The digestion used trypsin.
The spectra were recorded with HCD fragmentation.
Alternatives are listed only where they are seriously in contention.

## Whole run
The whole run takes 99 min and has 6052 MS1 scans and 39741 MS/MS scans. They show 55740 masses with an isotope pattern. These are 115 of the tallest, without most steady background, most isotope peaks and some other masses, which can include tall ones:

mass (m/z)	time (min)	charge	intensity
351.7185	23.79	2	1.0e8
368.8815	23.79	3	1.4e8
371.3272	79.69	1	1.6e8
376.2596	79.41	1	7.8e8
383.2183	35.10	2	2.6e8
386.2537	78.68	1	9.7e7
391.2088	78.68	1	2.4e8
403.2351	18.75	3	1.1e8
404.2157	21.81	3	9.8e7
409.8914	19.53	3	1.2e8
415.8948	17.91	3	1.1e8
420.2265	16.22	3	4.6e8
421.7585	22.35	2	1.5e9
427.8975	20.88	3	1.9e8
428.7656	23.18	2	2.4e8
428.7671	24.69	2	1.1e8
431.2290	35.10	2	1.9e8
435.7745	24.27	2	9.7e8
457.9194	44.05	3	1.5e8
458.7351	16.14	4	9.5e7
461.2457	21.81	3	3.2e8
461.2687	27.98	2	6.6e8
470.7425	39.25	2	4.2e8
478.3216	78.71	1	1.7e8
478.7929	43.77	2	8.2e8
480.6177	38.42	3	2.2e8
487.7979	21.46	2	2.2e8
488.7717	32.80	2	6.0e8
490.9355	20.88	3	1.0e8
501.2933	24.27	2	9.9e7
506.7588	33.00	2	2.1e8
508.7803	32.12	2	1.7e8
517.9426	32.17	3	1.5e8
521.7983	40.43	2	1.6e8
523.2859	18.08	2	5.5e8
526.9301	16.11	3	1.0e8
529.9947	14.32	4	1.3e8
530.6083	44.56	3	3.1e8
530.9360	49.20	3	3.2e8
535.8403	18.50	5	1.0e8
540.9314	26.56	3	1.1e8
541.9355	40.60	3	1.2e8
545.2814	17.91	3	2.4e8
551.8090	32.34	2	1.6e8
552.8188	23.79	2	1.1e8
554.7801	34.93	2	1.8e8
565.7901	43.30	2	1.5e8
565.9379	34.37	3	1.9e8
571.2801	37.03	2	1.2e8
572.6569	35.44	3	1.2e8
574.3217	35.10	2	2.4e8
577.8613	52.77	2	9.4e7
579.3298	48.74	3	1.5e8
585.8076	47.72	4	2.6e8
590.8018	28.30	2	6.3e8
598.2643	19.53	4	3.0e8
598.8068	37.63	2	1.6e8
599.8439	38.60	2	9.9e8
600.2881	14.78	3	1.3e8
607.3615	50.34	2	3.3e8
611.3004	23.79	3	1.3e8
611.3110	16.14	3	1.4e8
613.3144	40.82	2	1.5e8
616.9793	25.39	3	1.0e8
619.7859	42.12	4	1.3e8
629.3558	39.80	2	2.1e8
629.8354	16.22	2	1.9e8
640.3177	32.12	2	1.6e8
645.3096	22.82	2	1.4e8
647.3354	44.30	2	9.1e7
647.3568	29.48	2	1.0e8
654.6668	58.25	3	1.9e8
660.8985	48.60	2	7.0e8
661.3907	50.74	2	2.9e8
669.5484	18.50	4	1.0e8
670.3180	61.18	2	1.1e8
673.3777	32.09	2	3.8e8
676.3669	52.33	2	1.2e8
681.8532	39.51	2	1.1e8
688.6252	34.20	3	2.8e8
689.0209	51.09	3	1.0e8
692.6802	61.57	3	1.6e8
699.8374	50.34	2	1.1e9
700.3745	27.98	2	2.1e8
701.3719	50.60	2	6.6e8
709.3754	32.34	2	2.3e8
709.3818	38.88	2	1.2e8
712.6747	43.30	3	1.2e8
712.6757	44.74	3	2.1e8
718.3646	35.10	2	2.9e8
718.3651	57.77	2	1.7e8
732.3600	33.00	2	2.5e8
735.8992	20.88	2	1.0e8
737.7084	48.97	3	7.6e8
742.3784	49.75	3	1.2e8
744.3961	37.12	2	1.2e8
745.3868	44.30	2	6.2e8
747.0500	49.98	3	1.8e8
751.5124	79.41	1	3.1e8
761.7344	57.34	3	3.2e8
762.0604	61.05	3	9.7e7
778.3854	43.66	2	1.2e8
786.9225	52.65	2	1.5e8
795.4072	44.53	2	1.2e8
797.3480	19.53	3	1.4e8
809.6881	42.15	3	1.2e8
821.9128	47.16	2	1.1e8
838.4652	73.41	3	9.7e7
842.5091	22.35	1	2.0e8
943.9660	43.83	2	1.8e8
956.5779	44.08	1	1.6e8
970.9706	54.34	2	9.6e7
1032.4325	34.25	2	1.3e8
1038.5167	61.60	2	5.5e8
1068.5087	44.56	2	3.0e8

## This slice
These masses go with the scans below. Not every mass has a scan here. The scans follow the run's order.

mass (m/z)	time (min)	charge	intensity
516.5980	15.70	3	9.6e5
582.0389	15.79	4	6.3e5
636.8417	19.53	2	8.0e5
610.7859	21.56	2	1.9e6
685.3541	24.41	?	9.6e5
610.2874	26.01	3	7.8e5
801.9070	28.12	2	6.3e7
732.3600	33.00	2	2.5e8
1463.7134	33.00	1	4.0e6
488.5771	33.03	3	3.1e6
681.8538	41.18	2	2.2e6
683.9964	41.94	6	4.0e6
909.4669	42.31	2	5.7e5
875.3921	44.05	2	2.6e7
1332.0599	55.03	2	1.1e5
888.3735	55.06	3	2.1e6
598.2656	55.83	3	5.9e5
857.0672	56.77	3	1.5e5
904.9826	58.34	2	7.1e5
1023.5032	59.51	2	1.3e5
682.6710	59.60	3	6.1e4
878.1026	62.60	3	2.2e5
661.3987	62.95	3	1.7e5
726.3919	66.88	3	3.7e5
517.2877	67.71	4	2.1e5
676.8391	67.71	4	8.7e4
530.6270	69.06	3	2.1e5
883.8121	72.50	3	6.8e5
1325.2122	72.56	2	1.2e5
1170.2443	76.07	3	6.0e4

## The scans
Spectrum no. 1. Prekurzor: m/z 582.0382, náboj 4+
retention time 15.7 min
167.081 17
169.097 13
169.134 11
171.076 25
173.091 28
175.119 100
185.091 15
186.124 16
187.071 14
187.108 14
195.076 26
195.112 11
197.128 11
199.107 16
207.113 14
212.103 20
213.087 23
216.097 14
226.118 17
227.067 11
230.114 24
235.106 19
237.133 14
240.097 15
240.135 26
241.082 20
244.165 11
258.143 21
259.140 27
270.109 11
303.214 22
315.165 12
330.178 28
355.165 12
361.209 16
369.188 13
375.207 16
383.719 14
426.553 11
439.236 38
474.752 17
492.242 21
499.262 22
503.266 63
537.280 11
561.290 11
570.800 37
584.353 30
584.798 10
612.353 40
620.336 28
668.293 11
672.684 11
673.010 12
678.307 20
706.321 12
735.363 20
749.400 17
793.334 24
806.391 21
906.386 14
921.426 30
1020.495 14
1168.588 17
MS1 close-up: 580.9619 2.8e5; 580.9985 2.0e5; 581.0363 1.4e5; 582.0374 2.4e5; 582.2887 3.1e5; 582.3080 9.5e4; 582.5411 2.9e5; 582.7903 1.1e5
Plausible peptides:
  VRDQIHQAGYHVDADTTDRK (99%)
Fragment ions: 303.214 y2+; 620.336 y5+; 735.363 y6+; 806.391 y7+; 921.426 y8+; 1020.495 y9+; 499.262 b4+; 612.353 b5+; 749.400 b6+; 375.207 b6++; 439.236 b7++; 474.752 b8++; 503.266 b9++; 1168.588 b10+; 584.798 b10++; 584.353 a5+

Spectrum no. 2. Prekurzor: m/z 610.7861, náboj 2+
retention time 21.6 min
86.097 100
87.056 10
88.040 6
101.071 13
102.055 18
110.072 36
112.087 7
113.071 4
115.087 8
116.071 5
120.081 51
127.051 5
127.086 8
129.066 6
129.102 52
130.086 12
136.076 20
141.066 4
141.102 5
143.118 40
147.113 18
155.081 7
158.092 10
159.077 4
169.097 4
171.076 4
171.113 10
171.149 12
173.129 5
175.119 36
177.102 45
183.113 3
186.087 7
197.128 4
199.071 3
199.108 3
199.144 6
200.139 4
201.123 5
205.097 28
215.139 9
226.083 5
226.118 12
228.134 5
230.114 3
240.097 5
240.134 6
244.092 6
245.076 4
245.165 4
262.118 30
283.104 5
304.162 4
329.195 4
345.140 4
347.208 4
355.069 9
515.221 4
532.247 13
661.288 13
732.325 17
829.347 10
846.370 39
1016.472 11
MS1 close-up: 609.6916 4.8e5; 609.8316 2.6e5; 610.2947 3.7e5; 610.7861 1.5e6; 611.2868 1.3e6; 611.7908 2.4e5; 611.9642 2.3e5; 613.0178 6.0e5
Plausible peptides:
  GFGINAENNER (99%)
Fragment ions: 175.119 y1+; 304.162 y2+; 532.247 y4+; 661.288 y5+; 732.325 y6+; 846.370 y7+; 1016.472 y9+; 205.097 b2+; 262.118 b3+; 158.092 y1-NH3+; 515.221 y4-NH3+; 829.347 y7-NH3+; 177.102 a2+; 143.118 int GI-CO; 171.113 int GI; 186.087 int NA; 200.139 int IN-CO; 226.083 int EN-H2O; 228.134 int IN; 244.092 int EN; 86.097 imm. L/I; 87.056 imm. N; 102.055 imm. E; 112.087 imm. R-NH3; 120.081 imm. F

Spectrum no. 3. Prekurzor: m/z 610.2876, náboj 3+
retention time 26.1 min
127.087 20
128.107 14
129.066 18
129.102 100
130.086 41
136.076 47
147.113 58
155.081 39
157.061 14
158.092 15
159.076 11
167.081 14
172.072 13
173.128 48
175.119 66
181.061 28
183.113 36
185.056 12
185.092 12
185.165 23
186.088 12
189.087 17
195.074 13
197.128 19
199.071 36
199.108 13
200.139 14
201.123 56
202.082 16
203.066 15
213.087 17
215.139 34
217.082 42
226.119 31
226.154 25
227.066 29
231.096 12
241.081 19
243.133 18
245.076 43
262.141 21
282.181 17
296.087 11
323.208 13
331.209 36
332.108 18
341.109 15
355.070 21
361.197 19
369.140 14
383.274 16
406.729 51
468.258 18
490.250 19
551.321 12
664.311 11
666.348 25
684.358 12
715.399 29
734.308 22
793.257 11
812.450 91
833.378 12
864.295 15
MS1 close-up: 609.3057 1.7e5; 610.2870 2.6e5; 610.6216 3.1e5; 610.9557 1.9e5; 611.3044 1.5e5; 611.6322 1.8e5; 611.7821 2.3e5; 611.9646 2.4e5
Plausible peptides:
  EDNSDELVDPPKVEDK (90%)
Fragment ions: 147.113 y1+; 262.141 y2+; 490.250 y4+; 715.399 y6+; 812.450 y7+; 406.729 y7++; 245.076 b2+; 129.102 y1-H2O+; 130.086 y1-NH3+; 227.066 b2-H2O+; 341.109 b3-H2O+; 217.082 a2+; 323.208 int PPK; 332.108 int SDE; 551.321 int PPKVE; 666.348 int PPKVED

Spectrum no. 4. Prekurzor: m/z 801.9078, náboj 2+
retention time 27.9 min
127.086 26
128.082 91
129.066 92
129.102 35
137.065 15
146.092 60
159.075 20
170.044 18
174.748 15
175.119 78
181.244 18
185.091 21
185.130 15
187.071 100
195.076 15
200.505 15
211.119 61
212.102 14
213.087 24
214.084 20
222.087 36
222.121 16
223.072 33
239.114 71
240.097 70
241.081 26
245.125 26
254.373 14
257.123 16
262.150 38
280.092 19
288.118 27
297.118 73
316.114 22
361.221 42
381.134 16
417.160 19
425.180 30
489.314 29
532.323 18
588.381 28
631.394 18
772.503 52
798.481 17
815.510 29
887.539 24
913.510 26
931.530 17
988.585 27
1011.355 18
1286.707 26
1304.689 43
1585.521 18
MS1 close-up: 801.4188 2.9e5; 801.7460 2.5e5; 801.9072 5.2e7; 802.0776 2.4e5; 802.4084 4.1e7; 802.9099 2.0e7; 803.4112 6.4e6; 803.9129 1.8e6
Plausible peptides: none found

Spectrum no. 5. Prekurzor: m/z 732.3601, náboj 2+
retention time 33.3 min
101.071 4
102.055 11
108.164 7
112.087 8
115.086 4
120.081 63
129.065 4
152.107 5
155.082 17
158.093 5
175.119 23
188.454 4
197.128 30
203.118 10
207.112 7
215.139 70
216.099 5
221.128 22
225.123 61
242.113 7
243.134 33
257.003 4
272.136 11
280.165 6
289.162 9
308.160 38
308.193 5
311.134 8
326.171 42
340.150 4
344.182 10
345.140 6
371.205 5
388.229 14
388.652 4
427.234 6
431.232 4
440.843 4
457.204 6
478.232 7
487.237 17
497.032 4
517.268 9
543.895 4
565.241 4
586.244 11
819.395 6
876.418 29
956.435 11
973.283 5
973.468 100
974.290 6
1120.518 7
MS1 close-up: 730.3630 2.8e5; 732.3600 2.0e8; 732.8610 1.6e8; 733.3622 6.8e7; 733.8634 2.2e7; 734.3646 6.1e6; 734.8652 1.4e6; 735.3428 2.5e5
Plausible peptides:
  ELTFPGSSQEVNR (99%)
Fragment ions: 175.119 y1+; 289.162 y2+; 388.229 y3+; 517.268 y4+; 876.418 y8+; 973.468 y9+; 487.237 y9++; 243.134 b2+; 344.182 b3+; 819.395 b8+; 158.093 y1-NH3+; 272.136 y2-NH3+; 371.205 y3-NH3+; 956.435 y9-NH3+; 478.232 y9-H2O++; 225.123 b2-H2O+; 326.171 b3-H2O+; 102.055 a1+; 215.139 a2+; 155.082 int PG; 216.099 int SQ; 242.113 int PGS; 345.140 int SQE; 457.204 int PGSSQ; 586.244 int PGSSQE; 101.071 imm. Q; 112.087 imm. R-NH3; 120.081 imm. F

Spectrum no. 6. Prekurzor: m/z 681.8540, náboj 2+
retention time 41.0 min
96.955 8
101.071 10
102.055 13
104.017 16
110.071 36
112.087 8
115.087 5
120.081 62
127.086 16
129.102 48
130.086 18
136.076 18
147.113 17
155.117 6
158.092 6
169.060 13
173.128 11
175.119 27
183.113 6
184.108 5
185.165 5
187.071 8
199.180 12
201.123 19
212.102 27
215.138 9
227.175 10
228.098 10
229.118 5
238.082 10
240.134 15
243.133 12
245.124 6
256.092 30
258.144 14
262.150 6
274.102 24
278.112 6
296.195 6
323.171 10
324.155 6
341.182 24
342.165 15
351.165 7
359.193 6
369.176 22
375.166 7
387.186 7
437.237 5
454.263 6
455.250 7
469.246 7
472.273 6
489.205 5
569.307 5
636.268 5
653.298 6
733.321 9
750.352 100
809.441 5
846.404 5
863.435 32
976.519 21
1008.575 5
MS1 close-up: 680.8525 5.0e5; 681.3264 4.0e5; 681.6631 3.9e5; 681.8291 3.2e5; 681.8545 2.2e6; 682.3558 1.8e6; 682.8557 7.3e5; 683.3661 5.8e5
Plausible peptides:
  EGSLLLPNYNSR (99%)
Fragment ions: 175.119 y1+; 262.150 y2+; 653.298 y5+; 750.352 y6+; 863.435 y7+; 976.519 y8+; 187.071 b2+; 274.102 b3+; 387.186 b4+; 158.092 y1-NH3+; 245.124 y2-NH3+; 636.268 y5-NH3+; 733.321 y6-NH3+; 846.404 y7-NH3+; 169.060 b2-H2O+; 256.092 b3-H2O+; 369.176 b4-H2O+; 102.055 a1+; 359.193 a4+; 240.134 int GSL-H2O; 258.144 int GSL; 375.166 int PNY; 489.205 int PNYN; 112.087 imm. R-NH3; 136.076 imm. Y

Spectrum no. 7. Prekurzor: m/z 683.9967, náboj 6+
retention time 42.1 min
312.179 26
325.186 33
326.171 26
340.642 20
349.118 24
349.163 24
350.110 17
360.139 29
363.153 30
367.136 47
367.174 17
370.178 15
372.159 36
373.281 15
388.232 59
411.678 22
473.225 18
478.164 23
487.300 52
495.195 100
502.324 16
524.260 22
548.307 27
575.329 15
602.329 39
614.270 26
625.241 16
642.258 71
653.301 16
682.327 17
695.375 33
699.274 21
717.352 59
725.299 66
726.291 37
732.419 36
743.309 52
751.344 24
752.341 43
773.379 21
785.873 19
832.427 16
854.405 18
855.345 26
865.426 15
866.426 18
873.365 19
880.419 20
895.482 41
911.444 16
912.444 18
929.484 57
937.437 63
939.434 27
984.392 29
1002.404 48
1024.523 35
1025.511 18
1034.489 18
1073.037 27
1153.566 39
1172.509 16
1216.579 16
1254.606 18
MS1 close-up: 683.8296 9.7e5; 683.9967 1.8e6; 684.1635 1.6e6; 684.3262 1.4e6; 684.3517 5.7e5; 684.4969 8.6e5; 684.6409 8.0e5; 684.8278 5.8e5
Plausible peptides:
  NHDQFTPVFNTSAQTQHPNIIHHDQNFPHFSNVTK via the M+1 peak (85%)
Fragment ions: 548.307 y5+; 695.375 y6+; 832.427 y7+; 929.484 y8+; 717.352 y12++; 785.873 y13++; 524.260 y13+++; 854.405 y14++; 1024.523 y17++; 1073.037 y18++; 367.136 b3+; 495.195 b4+; 642.258 b5+; 743.309 b6+; 372.159 b6++; 939.434 b8+; 912.444 y8-NH3+; 350.110 b3-NH3+; 478.164 b4-NH3+; 625.241 b5-NH3+; 725.299 b6-H2O+; 726.291 b6-NH3+; 363.153 b6-H2O++; 411.678 b7-H2O++; 614.270 a5+; 325.186 int PNI; 349.163 int HPN; 367.174 int TQH; 575.329 int PNIIH; 682.327 int PHFSNV

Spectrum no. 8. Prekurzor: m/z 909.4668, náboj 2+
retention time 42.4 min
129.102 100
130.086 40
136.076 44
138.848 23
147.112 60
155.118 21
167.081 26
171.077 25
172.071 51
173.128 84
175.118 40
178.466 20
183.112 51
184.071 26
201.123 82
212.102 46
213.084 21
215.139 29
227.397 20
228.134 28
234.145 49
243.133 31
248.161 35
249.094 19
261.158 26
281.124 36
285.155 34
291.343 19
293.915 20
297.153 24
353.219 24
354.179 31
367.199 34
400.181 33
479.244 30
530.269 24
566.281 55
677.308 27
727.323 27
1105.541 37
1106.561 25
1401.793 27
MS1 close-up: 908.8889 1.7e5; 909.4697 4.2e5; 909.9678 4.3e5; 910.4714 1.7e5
Plausible peptides:
  ISINGLDPNSLQSSGSTK (90%)
Fragment ions: 147.112 y1+; 248.161 y2+; 479.244 y5+; 566.281 y6+; 1105.541 y11+; 201.123 b2+; 129.102 y1-H2O+; 130.086 y1-NH3+; 677.308 y7-NH3+; 183.112 b2-H2O+; 173.128 a2+; 285.155 int ING; 400.181 int NGLD

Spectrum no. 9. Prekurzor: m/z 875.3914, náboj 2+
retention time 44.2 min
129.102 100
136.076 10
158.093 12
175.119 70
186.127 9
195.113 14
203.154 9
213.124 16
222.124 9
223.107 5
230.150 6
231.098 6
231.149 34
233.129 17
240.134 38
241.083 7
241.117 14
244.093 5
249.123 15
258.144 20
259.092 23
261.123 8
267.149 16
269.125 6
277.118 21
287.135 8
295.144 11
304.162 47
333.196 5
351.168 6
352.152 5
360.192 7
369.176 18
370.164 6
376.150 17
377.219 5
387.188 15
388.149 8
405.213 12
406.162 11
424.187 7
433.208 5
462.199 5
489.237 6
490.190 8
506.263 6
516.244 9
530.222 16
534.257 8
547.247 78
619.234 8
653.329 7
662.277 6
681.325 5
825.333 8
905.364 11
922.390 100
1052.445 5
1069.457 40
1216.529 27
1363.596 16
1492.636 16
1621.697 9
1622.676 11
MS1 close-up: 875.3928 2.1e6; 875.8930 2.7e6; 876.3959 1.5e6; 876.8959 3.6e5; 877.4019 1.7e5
Plausible peptides:
  KEEFFFPYDNEER (99%)
Fragment ions: 175.119 y1+; 304.162 y2+; 433.208 y3+; 547.247 y4+; 662.277 y5+; 825.333 y6+; 922.390 y7+; 1069.457 y8+; 1216.529 y9+; 1363.596 y10+; 1492.636 y11+; 258.144 b2+; 387.188 b3+; 534.257 b4+; 681.325 b5+; 158.093 y1-NH3+; 287.135 y2-NH3+; 530.222 y4-NH3+; 905.364 y7-NH3+; 240.134 b2-H2O+; 241.117 b2-NH3+; 369.176 b3-H2O+; 370.164 b3-NH3+; 516.244 b4-H2O+; 230.150 a2+; 506.263 a4+; 653.329 a5+; 231.098 int EE-CO; 233.129 int PY-CO; 241.083 int EE-H2O; 244.093 int NE; 249.123 int EF-CO; 259.092 int EE; 261.123 int PY; 267.149 int FF-CO; 277.118 int EF; 295.144 int FF; 376.150 int PYD; 388.149 int EEF-H2O; 406.162 int EEF; 424.187 int EFF; 490.190 int PYDN; 619.234 int PYDNE; 136.076 imm. Y

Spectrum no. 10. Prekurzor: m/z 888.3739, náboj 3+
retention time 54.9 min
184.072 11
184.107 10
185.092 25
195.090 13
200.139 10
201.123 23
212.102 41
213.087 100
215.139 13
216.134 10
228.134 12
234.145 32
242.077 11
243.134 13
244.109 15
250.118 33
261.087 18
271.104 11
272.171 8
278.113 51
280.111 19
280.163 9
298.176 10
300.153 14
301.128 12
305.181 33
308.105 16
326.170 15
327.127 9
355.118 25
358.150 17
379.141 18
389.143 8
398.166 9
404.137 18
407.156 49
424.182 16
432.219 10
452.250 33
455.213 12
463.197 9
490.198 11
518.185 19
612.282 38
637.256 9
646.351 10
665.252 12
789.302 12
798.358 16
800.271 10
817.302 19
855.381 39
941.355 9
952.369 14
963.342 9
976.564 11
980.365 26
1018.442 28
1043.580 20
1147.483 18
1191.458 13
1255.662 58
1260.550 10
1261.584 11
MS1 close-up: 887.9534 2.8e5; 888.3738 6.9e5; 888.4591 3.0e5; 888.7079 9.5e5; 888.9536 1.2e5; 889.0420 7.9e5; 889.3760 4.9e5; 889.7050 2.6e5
Plausible peptides:
  GSGNFC(cam)GHYPNPDIEYGWC(cam)FASK (99%)
Fragment ions: 234.145 y2+; 305.181 y3+; 452.250 y4+; 612.282 y5+; 798.358 y6+; 855.381 y7+; 1018.442 y8+; 1147.483 y9+; 463.197 b5+; 817.302 b8+; 980.365 b9+; 1191.458 b11+; 216.134 y2-H2O+; 184.072 b3-H2O+; 800.271 b8-NH3+; 963.342 b9-NH3+; 789.302 a8+; 952.369 a9+; 326.170 int PDI; 327.127 int NPD; 355.118 int C(cam)GH; 358.150 int GHY; 379.141 int C(cam)FA; 404.137 int GWC(cam); 424.182 int PNPD; 455.213 int PDIE
Probable second peptide in the scan: NYELPDGQVITIGAER, charge 2, m/z 887.95; its peaks: 278.113 b2+; 407.156 b3+; 432.219 y4+; 646.351 y6+; 1043.580 y10+; 1255.662 y12+

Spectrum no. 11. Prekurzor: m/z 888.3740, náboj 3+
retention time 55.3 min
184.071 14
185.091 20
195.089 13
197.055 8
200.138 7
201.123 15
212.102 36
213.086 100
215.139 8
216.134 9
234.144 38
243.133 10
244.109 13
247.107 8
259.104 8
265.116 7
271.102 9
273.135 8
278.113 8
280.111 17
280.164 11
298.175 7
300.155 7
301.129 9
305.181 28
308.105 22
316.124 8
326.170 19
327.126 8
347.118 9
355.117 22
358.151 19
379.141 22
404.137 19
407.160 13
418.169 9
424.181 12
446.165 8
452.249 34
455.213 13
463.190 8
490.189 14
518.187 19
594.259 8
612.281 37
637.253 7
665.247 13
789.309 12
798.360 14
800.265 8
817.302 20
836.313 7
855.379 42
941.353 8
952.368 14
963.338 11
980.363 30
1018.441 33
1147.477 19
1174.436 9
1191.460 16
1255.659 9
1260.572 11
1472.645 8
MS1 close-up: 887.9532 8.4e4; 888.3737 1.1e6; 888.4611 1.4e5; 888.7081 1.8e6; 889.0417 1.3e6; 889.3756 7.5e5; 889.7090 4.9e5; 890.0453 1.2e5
The same precursor as scan 10 and at about the same time. The peaks in common include scan 10's y2+, y3+, y4+, y5+, y6+, y7+, y8+ and y9+.
Plausible peptides:
  GSGNFC(cam)GHYPNPDIEYGWC(cam)FASK (99%)
Fragment ions: 234.144 y2+; 305.181 y3+; 452.249 y4+; 612.281 y5+; 798.360 y6+; 855.379 y7+; 1018.441 y8+; 1147.477 y9+; 1260.572 y10+; 1472.645 y12+; 316.124 b4+; 463.190 b5+; 817.302 b8+; 980.363 b9+; 1191.460 b11+; 216.134 y2-H2O+; 184.071 b3-H2O+; 446.165 b5-NH3+; 963.338 b9-NH3+; 1174.436 b11-NH3+; 789.309 a8+; 952.368 a9+; 185.091 int PD-CO; 195.089 int GH; 212.102 int PN; 213.086 int PD; 215.139 int IE-CO; 243.133 int IE; 244.109 int GW; 259.104 int SGN; 273.135 int HY-CO; 280.111 int FC(cam)-CO; 301.129 int HY; 308.105 int FC(cam); 326.170 int PDI; 327.126 int NPD; 347.118 int WC(cam); 355.117 int C(cam)GH; 358.151 int GHY; 379.141 int C(cam)FA; 404.137 int GWC(cam); 424.181 int PNPD; 455.213 int PDIE

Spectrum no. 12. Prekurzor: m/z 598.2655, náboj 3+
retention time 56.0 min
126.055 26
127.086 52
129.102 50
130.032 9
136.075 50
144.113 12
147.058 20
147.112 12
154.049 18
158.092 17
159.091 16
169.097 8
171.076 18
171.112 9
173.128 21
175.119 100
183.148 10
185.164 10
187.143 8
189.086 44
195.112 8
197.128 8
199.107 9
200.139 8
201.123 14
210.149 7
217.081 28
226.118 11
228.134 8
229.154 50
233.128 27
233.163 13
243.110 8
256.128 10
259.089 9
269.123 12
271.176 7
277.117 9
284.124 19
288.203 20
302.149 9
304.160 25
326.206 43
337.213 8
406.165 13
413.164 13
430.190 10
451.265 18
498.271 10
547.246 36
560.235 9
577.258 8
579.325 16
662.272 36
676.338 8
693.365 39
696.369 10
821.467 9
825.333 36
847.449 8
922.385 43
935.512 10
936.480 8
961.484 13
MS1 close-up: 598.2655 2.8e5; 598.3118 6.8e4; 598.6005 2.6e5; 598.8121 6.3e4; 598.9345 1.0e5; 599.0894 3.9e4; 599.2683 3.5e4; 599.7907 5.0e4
Against scan 9, the neutral mass is about 43.01 Da heavier. The peaks in common include scan 9's y1+, y2+, y4+, y5+, y6+ and y7+. Shifted by that mass: scan 9's b3+ to 430.190, b4+ to 577.258.
Plausible peptides:
  K(carb)EEFFFPYDNEER (60%)
  (carb)-KEEFFFPYDNEER (25%)
Same sequence; the site is what is uncertain.
Fragment ions (top candidate): 175.119 y1+; 304.160 y2+; 547.246 y4+; 662.272 y5+; 825.333 y6+; 922.385 y7+; 430.190 b3+; 577.258 b4+; 158.092 y1-NH3+; 284.124 b2-NH3+; 560.235 b4-NH3+; 144.113 a1+; 136.075 imm. Y

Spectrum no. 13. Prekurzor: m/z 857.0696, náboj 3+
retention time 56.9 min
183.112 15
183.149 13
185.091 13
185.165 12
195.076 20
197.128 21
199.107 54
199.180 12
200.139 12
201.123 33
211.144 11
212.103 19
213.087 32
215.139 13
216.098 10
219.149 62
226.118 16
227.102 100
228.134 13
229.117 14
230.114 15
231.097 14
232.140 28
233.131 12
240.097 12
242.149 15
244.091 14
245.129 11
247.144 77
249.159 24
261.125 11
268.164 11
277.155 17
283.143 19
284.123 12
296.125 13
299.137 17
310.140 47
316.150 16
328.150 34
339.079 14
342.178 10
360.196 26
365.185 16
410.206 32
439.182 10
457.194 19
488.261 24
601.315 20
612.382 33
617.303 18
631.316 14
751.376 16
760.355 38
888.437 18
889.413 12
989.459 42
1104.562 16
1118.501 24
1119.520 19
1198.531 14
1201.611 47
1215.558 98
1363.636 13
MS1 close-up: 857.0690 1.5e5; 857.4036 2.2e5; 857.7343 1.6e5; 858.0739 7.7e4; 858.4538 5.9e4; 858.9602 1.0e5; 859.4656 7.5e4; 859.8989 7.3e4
Plausible peptides:
  VFYLGGNPETEFPETQEE(me)QQGR (55%)
  VFYLGGNPETEFPETQE(me)EQQGR (35%)
Same sequence; the site is what is uncertain.
Fragment ions (top candidate): 232.140 y2+; 360.196 y3+; 488.261 y4+; 631.316 y5+; 760.355 y6+; 989.459 y8+; 1118.501 y9+; 1215.558 y10+; 247.144 b2+; 410.206 b3+; 751.376 b7+; 1198.531 y10-NH3+; 219.149 a2+; 228.134 int LGG; 310.140 int PET-H2O; 328.150 int PET; 342.178 int LGGN; 457.194 int PETE

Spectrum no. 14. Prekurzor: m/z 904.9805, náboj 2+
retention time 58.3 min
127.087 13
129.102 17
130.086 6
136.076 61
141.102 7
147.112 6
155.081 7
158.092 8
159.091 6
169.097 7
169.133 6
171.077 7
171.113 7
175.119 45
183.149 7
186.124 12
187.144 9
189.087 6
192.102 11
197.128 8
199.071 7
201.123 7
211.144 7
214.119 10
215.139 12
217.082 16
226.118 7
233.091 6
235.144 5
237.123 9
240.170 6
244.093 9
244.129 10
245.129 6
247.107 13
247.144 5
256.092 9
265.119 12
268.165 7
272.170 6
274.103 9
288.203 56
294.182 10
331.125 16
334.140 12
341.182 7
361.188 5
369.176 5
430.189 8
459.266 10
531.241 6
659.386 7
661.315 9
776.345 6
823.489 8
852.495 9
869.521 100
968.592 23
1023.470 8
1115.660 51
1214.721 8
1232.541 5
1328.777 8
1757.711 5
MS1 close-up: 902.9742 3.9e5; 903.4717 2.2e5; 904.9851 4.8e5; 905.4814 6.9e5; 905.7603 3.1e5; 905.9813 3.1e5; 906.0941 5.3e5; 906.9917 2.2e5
Plausible peptides:
  YTSENVFVPLTVGGGIR (99%)
Fragment ions: 175.119 y1+; 288.203 y2+; 459.266 y5+; 659.386 y7+; 869.521 y9+; 968.592 y10+; 1115.660 y11+; 1214.721 y12+; 1328.777 y13+; 265.119 b2+; 158.092 y1-NH3+; 852.495 y9-NH3+; 247.107 b2-H2O+; 334.140 b3-H2O+; 237.123 a2+; 169.133 int VP-CO; 171.077 int TS-H2O; 171.113 int GI; 183.149 int PL-CO; 186.124 int NV-CO; 187.144 int LT-CO; 189.087 int TS; 197.128 int VP; 199.071 int SE-H2O; 201.123 int TV; 211.144 int PL; 214.119 int NV; 215.139 int LT; 217.082 int SE; 244.093 int EN; 247.144 int VF; 331.125 int SEN; 361.188 int NVF; 136.076 imm. Y

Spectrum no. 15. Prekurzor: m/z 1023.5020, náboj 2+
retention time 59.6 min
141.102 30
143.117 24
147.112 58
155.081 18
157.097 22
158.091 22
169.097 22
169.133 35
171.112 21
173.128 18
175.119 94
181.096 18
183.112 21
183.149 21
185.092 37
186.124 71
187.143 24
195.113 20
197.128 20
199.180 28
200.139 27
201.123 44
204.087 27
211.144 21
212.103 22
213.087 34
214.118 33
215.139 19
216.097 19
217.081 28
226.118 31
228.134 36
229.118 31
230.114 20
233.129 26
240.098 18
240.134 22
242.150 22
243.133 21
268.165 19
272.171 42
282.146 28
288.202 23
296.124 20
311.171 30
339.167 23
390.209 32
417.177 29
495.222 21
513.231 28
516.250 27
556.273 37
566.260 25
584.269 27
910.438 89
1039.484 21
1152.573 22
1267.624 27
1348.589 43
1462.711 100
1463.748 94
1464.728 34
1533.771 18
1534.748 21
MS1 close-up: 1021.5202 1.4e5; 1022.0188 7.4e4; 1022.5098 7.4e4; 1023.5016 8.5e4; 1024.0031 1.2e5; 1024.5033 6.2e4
Plausible peptides:
  PPSSGSAPVNLEPFFESAGR (90%)
Fragment ions: 175.119 y1+; 390.209 y4+; 910.438 y8+; 1039.484 y9+; 1152.573 y10+; 1533.771 y14+; 195.113 b2+; 282.146 b3+; 513.231 b6+; 584.269 b7+; 158.091 y1-NH3+; 495.222 b6-H2O+; 566.260 b7-H2O+; 556.273 a7+; 216.097 int GSA; 268.165 int APV; 311.171 int PVN

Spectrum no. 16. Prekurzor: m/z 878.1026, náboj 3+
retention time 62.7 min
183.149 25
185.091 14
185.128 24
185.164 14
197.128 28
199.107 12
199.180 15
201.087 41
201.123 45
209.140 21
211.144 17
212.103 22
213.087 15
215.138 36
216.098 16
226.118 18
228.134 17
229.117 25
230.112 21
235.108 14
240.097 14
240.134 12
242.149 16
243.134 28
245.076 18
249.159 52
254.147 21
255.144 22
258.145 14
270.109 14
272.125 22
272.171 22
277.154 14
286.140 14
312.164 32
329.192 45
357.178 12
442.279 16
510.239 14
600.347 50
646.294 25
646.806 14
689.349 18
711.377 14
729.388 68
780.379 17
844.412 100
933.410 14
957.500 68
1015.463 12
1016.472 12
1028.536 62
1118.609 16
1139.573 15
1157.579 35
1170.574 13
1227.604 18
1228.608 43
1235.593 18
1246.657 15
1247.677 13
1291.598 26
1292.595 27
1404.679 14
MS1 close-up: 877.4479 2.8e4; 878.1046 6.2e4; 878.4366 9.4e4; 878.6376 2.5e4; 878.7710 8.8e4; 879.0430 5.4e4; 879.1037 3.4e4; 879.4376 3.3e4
Plausible peptides:
  LYM(ox)EARPLEDGLAEAIDEGTIGPR (99%)
Fragment ions: 272.171 y2+; 329.192 y3+; 442.279 y4+; 600.347 y6+; 729.388 y7+; 844.412 y8+; 957.500 y9+; 1028.536 y10+; 1157.579 y11+; 1228.608 y12+; 277.154 b2+; 780.379 b6+; 1291.598 b11+; 646.294 b11++; 1404.679 b12+; 255.144 y2-NH3+; 312.164 y3-NH3+; 711.377 y7-H2O+; 1139.573 y11-H2O+; 1170.574 b10-CH4SO+; 1227.604 b11-CH4SO+; 249.159 a2+; 183.149 int PL-CO; 185.128 int LA; 197.128 int TI-H2O; 201.087 int EA; 201.123 int ID-CO; 211.144 int PL; 215.138 int TI; 229.117 int ID; 242.149 int GLA; 243.134 int LE; 245.076 int ED; 272.125 int AEA; 286.140 int DGL; 357.178 int DGLA; 1292.595 b11+ isotope

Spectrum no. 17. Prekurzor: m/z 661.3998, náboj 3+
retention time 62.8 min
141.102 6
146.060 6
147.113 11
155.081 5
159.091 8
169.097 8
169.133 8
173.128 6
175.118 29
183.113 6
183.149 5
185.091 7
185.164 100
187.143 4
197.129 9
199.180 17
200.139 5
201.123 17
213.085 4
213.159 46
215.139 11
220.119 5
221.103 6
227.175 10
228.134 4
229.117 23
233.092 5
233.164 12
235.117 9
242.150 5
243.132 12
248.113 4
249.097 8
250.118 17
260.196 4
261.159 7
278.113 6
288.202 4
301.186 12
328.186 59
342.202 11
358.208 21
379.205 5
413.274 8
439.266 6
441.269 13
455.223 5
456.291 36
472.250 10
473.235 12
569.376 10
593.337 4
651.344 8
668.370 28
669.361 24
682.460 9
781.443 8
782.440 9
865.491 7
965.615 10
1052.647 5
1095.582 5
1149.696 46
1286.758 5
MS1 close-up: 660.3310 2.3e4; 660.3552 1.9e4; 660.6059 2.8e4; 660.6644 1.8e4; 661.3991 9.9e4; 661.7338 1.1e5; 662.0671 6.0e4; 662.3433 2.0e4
Plausible peptides:
  LVELLQHPSPSVLIPALR (99%)
Fragment ions: 175.118 y1+; 288.202 y2+; 456.291 y4+; 569.376 y5+; 682.460 y6+; 965.615 y9+; 1052.647 y10+; 1149.696 y11+; 1286.758 y12+; 213.159 b2+; 342.202 b3+; 439.266 y4-NH3+; 185.164 a2+; 413.274 int SVLI

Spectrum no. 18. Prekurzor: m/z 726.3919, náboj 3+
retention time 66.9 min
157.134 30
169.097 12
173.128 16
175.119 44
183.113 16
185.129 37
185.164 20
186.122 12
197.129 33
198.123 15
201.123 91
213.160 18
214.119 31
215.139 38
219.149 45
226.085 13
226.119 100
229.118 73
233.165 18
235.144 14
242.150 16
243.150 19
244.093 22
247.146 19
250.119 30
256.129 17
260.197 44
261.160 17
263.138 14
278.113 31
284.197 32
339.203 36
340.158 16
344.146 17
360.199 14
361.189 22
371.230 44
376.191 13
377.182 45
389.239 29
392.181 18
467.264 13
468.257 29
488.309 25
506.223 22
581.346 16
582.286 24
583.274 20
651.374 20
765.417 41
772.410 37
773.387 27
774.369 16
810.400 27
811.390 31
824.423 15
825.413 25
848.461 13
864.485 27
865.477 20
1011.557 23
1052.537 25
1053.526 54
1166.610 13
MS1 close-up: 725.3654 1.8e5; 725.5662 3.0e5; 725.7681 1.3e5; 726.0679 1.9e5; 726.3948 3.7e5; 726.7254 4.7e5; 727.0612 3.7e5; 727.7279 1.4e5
Plausible peptides:
  KNPQLQ(deam)DLDIFVNYVEIK (75%)
  KNPQLQDLDIFVNYVEIK via the M+1 peak (10%)
The extra dalton could be deamidation or an isotope peak.
Fragment ions (top candidate): 260.197 y2+; 389.239 y3+; 488.309 y4+; 651.374 y5+; 765.417 y6+; 864.485 y7+; 1011.557 y8+; 243.150 b2+; 468.257 b4+; 581.346 b5+; 825.413 b7+; 1053.526 b9+; 1166.610 b10+; 371.230 y3-H2O+; 226.119 b2-NH3+; 339.203 int PQL; 344.146 int DLD; 361.189 int FVN; 376.191 int DIF; 377.182 int VNY; 392.181 int YVE; 506.223 int NYVE; 583.274 int PQLQ(deam)D

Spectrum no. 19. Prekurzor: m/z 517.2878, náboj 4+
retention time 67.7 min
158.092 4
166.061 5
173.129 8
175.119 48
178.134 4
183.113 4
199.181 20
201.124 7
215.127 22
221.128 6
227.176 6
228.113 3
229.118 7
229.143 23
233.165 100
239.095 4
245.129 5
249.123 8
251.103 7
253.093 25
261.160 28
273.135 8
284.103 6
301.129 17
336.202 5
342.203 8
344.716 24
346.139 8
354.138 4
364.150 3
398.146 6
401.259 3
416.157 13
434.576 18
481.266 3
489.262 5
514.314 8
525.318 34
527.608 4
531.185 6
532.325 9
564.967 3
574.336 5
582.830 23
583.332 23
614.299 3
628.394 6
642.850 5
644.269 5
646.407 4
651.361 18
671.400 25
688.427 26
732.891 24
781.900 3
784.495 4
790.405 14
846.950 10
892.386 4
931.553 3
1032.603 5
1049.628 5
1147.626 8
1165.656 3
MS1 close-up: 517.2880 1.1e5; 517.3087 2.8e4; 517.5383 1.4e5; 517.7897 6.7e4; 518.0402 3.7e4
Plausible peptides:
  LFILDYHDTFIPFLRR (99%)
Fragment ions: 175.119 y1+; 688.427 y5+; 344.716 y5++; 401.259 y6++; 1049.628 y8+; 525.318 y8++; 582.830 y9++; 651.361 y10++; 434.576 y10+++; 732.891 y11++; 790.405 y12++; 846.950 y13++; 564.967 y13+++; 261.160 b2+; 158.092 y1-NH3+; 671.400 y5-NH3+; 336.202 y5-NH3++; 931.553 y7-NH3+; 1032.603 y8-NH3+; 1147.626 y9-NH3+; 642.850 y10-NH3++; 781.900 y12-NH3++; 233.165 a2+; 199.181 int IL-CO; 201.124 int LD-CO; 221.128 int TF-CO; 227.176 int IL; 229.118 int LD; 245.129 int PF; 249.123 int TF; 253.093 int HD; 273.135 int YH-CO; 301.129 int YH; 342.203 int ILD; 346.139 int DTF-H2O; 354.138 int HDT; 364.150 int DTF; 416.157 int DYH; 514.314 int PFLR; 531.185 int DYHD; 583.332 y9++ isotope

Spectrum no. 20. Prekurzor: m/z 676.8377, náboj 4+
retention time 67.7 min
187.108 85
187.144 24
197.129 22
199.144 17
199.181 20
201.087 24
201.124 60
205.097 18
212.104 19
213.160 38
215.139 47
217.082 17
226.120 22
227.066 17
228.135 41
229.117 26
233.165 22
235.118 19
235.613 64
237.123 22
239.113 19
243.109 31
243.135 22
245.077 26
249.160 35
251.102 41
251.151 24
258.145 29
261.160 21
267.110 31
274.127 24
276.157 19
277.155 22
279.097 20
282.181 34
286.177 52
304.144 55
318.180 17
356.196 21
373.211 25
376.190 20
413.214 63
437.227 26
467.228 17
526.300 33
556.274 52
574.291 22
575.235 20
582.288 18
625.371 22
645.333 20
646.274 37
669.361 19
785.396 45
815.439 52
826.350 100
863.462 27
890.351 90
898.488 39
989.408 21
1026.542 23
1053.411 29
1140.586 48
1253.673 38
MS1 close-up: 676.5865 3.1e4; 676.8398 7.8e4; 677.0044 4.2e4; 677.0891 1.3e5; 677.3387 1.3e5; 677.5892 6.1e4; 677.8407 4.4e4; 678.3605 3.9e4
Plausible peptides:
  RM(ox)PC(pam)AEDYLSVVLNQLC(cam)VLHEK (70%)
Fragment ions: 276.157 y2+; 413.214 y3+; 526.300 y4+; 625.371 y5+; 785.396 y6+; 898.488 y7+; 1026.542 y8+; 1140.586 y9+; 1253.673 y10+; 304.144 b2+; 575.235 b4+; 646.274 b5+; 890.351 b7+; 1053.411 b8+; 258.145 y2-H2O+; 826.350 b7-CH4SO+; 286.177 int SVV; 356.196 int LNQ

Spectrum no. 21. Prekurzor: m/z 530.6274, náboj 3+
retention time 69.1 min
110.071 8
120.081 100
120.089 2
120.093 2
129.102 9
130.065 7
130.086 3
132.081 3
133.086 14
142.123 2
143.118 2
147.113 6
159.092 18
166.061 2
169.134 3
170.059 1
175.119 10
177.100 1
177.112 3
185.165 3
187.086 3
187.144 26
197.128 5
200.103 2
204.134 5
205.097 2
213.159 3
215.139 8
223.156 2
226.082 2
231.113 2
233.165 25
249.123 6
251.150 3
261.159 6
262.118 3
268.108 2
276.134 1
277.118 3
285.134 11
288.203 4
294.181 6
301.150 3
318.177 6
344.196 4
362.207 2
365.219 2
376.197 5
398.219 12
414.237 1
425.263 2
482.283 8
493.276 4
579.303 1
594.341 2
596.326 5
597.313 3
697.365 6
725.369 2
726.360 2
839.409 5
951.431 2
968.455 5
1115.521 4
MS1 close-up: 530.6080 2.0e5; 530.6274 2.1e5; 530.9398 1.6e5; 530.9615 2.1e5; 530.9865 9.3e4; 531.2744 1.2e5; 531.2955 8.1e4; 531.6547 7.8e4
Plausible peptides:
  FHLPVWLGFGAAFK (99%)
Fragment ions: 147.113 y1+; 294.181 y2+; 365.219 y3+; 493.276 y5+; 697.365 y7+; 285.134 b2+; 398.219 b3+; 594.341 b5+; 129.102 y1-H2O+; 130.086 y1-NH3+; 169.134 int PV-CO; 177.100 int GF-CO; 197.128 int PV; 200.103 int GAA; 205.097 int GF; 223.156 int HL-CO; 251.150 int HL; 262.118 int GFG; 276.134 int FGA; 110.071 imm. H; 120.081 imm. F; 159.092 imm. W
Probable second peptide in the scan: FLTLFENENGHIR, charge 3, m/z 530.61; its peaks: 175.119 y1+; 261.159 b2+; 288.203 y2+; 362.207 b3+; 425.263 y3+; 482.283 y4+; 596.326 y5+; 725.369 y6+; 839.409 y7+; 968.455 y8+; 1115.521 y9+

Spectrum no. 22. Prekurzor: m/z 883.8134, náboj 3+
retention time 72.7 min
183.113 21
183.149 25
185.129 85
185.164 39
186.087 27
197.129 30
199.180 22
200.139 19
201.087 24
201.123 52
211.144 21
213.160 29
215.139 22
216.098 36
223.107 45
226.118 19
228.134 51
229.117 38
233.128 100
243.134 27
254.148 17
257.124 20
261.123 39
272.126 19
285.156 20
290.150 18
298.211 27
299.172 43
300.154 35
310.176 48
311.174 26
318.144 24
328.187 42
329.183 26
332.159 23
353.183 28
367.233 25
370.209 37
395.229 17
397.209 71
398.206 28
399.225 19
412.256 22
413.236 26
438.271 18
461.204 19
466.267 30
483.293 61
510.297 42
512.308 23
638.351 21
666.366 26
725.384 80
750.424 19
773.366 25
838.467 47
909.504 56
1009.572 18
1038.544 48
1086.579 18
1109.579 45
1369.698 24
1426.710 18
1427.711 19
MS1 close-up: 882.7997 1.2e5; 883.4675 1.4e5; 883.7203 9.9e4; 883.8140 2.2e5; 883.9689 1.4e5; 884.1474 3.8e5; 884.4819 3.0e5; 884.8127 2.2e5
Plausible peptides:
  ALLNAIGNLELTGPYAEALSQLSYK (99%)
Fragment ions: 310.176 y2+; 397.209 y3+; 510.297 y4+; 638.351 y5+; 725.384 y6+; 838.467 y7+; 909.504 y8+; 1038.544 y9+; 1109.579 y10+; 1369.698 y12+; 1426.710 y13+; 185.129 b2+; 298.211 b3+; 412.256 b4+; 483.293 b5+; 1009.572 b10+; 395.229 b4-NH3+; 466.267 b5-NH3+; 272.126 int AEA; 285.156 int IGN; 299.172 int LNA; 311.174 int LSQ-H2O; 318.144 int GPY; 329.183 int LSQ; 332.159 int PYA; 461.204 int PYAE; 1427.711 y13+ isotope

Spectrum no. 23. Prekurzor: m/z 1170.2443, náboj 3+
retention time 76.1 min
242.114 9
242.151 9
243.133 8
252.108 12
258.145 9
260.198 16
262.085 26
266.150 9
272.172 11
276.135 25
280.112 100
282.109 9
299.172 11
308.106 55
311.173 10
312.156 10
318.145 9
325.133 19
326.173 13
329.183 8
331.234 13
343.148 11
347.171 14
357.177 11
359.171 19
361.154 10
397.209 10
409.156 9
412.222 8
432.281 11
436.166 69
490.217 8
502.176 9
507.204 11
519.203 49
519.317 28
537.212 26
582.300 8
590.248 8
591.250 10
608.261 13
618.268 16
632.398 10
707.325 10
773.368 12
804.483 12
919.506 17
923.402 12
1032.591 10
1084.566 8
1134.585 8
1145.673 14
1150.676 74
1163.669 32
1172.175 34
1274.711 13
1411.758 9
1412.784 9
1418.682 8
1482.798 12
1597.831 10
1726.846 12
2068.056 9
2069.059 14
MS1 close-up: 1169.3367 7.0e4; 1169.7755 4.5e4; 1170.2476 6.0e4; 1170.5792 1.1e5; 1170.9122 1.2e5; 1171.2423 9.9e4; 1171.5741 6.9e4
Plausible peptides:
  C(cam)FQTVTC(cam)FQAVVNNLEDAHELIDTAISTALK (99%)
Fragment ions: 260.198 y2+; 331.234 y3+; 432.281 y4+; 519.317 y5+; 632.398 y6+; 804.483 y8+; 919.506 y9+; 1032.591 y10+; 1145.673 y11+; 1274.711 y12+; 1411.758 y13+; 1482.798 y14+; 1597.831 y15+; 2068.056 y19+; 308.106 b2+; 436.166 b3+; 537.212 b4+; 519.203 b4-H2O+; 618.268 b5-H2O+; 280.112 a2+; 243.133 int LE; 262.085 int TC(cam); 276.135 int FQ; 299.172 int QAV; 311.173 int QTV-H2O; 329.183 int QTV; 347.171 int FQA; 357.177 int NLE; 361.154 int VTC(cam); 409.156 int TC(cam)F; 507.204 int C(cam)FQA; 2069.059 y19+ isotope

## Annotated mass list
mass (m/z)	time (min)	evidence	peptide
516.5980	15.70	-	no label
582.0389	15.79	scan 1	VRDQIHQAGYHVDADTTDRK
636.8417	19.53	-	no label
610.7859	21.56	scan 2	GFGINAENNER
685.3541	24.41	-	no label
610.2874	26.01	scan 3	EDNSDELVDPPKVEDK
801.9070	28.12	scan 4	no label
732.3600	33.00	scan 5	ELTFPGSSQEVNR
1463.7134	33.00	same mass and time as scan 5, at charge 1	ELTFPGSSQEVNR
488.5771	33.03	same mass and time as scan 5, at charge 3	ELTFPGSSQEVNR
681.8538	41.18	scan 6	EGSLLLPNYNSR
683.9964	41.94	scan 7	NHDQFTPVFNTSAQTQHPNIIHHDQNFPHFSNVTK via the M+1 peak
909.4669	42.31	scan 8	ISINGLDPNSLQSSGSTK
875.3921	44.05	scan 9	KEEFFFPYDNEER
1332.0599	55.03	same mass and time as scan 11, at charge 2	GSGNFC(cam)GHYPNPDIEYGWC(cam)FASK
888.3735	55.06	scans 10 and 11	GSGNFC(cam)GHYPNPDIEYGWC(cam)FASK
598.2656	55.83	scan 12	K(carb)EEFFFPYDNEER (uncertain)
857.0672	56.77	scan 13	VFYLGGNPETEFPETQEE(me)QQGR (site uncertain)
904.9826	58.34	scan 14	YTSENVFVPLTVGGGIR
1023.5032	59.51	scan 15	PPSSGSAPVNLEPFFESAGR
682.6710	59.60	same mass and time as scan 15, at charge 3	PPSSGSAPVNLEPFFESAGR
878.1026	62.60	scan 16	LYM(ox)EARPLEDGLAEAIDEGTIGPR
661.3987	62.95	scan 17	LVELLQHPSPSVLIPALR
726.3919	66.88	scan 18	KNPQLQ(deam)DLDIFVNYVEIK (uncertain)
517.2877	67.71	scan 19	LFILDYHDTFIPFLRR
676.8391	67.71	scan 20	RM(ox)PC(pam)AEDYLSVVLNQLC(cam)VLHEK (uncertain)
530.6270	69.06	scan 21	FHLPVWLGFGAAFK
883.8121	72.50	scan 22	ALLNAIGNLELTGPYAEALSQLSYK
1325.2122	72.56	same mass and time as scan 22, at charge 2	ALLNAIGNLELTGPYAEALSQLSYK
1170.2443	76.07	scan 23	C(cam)FQTVTC(cam)FQAVVNNLEDAHELIDTAISTALK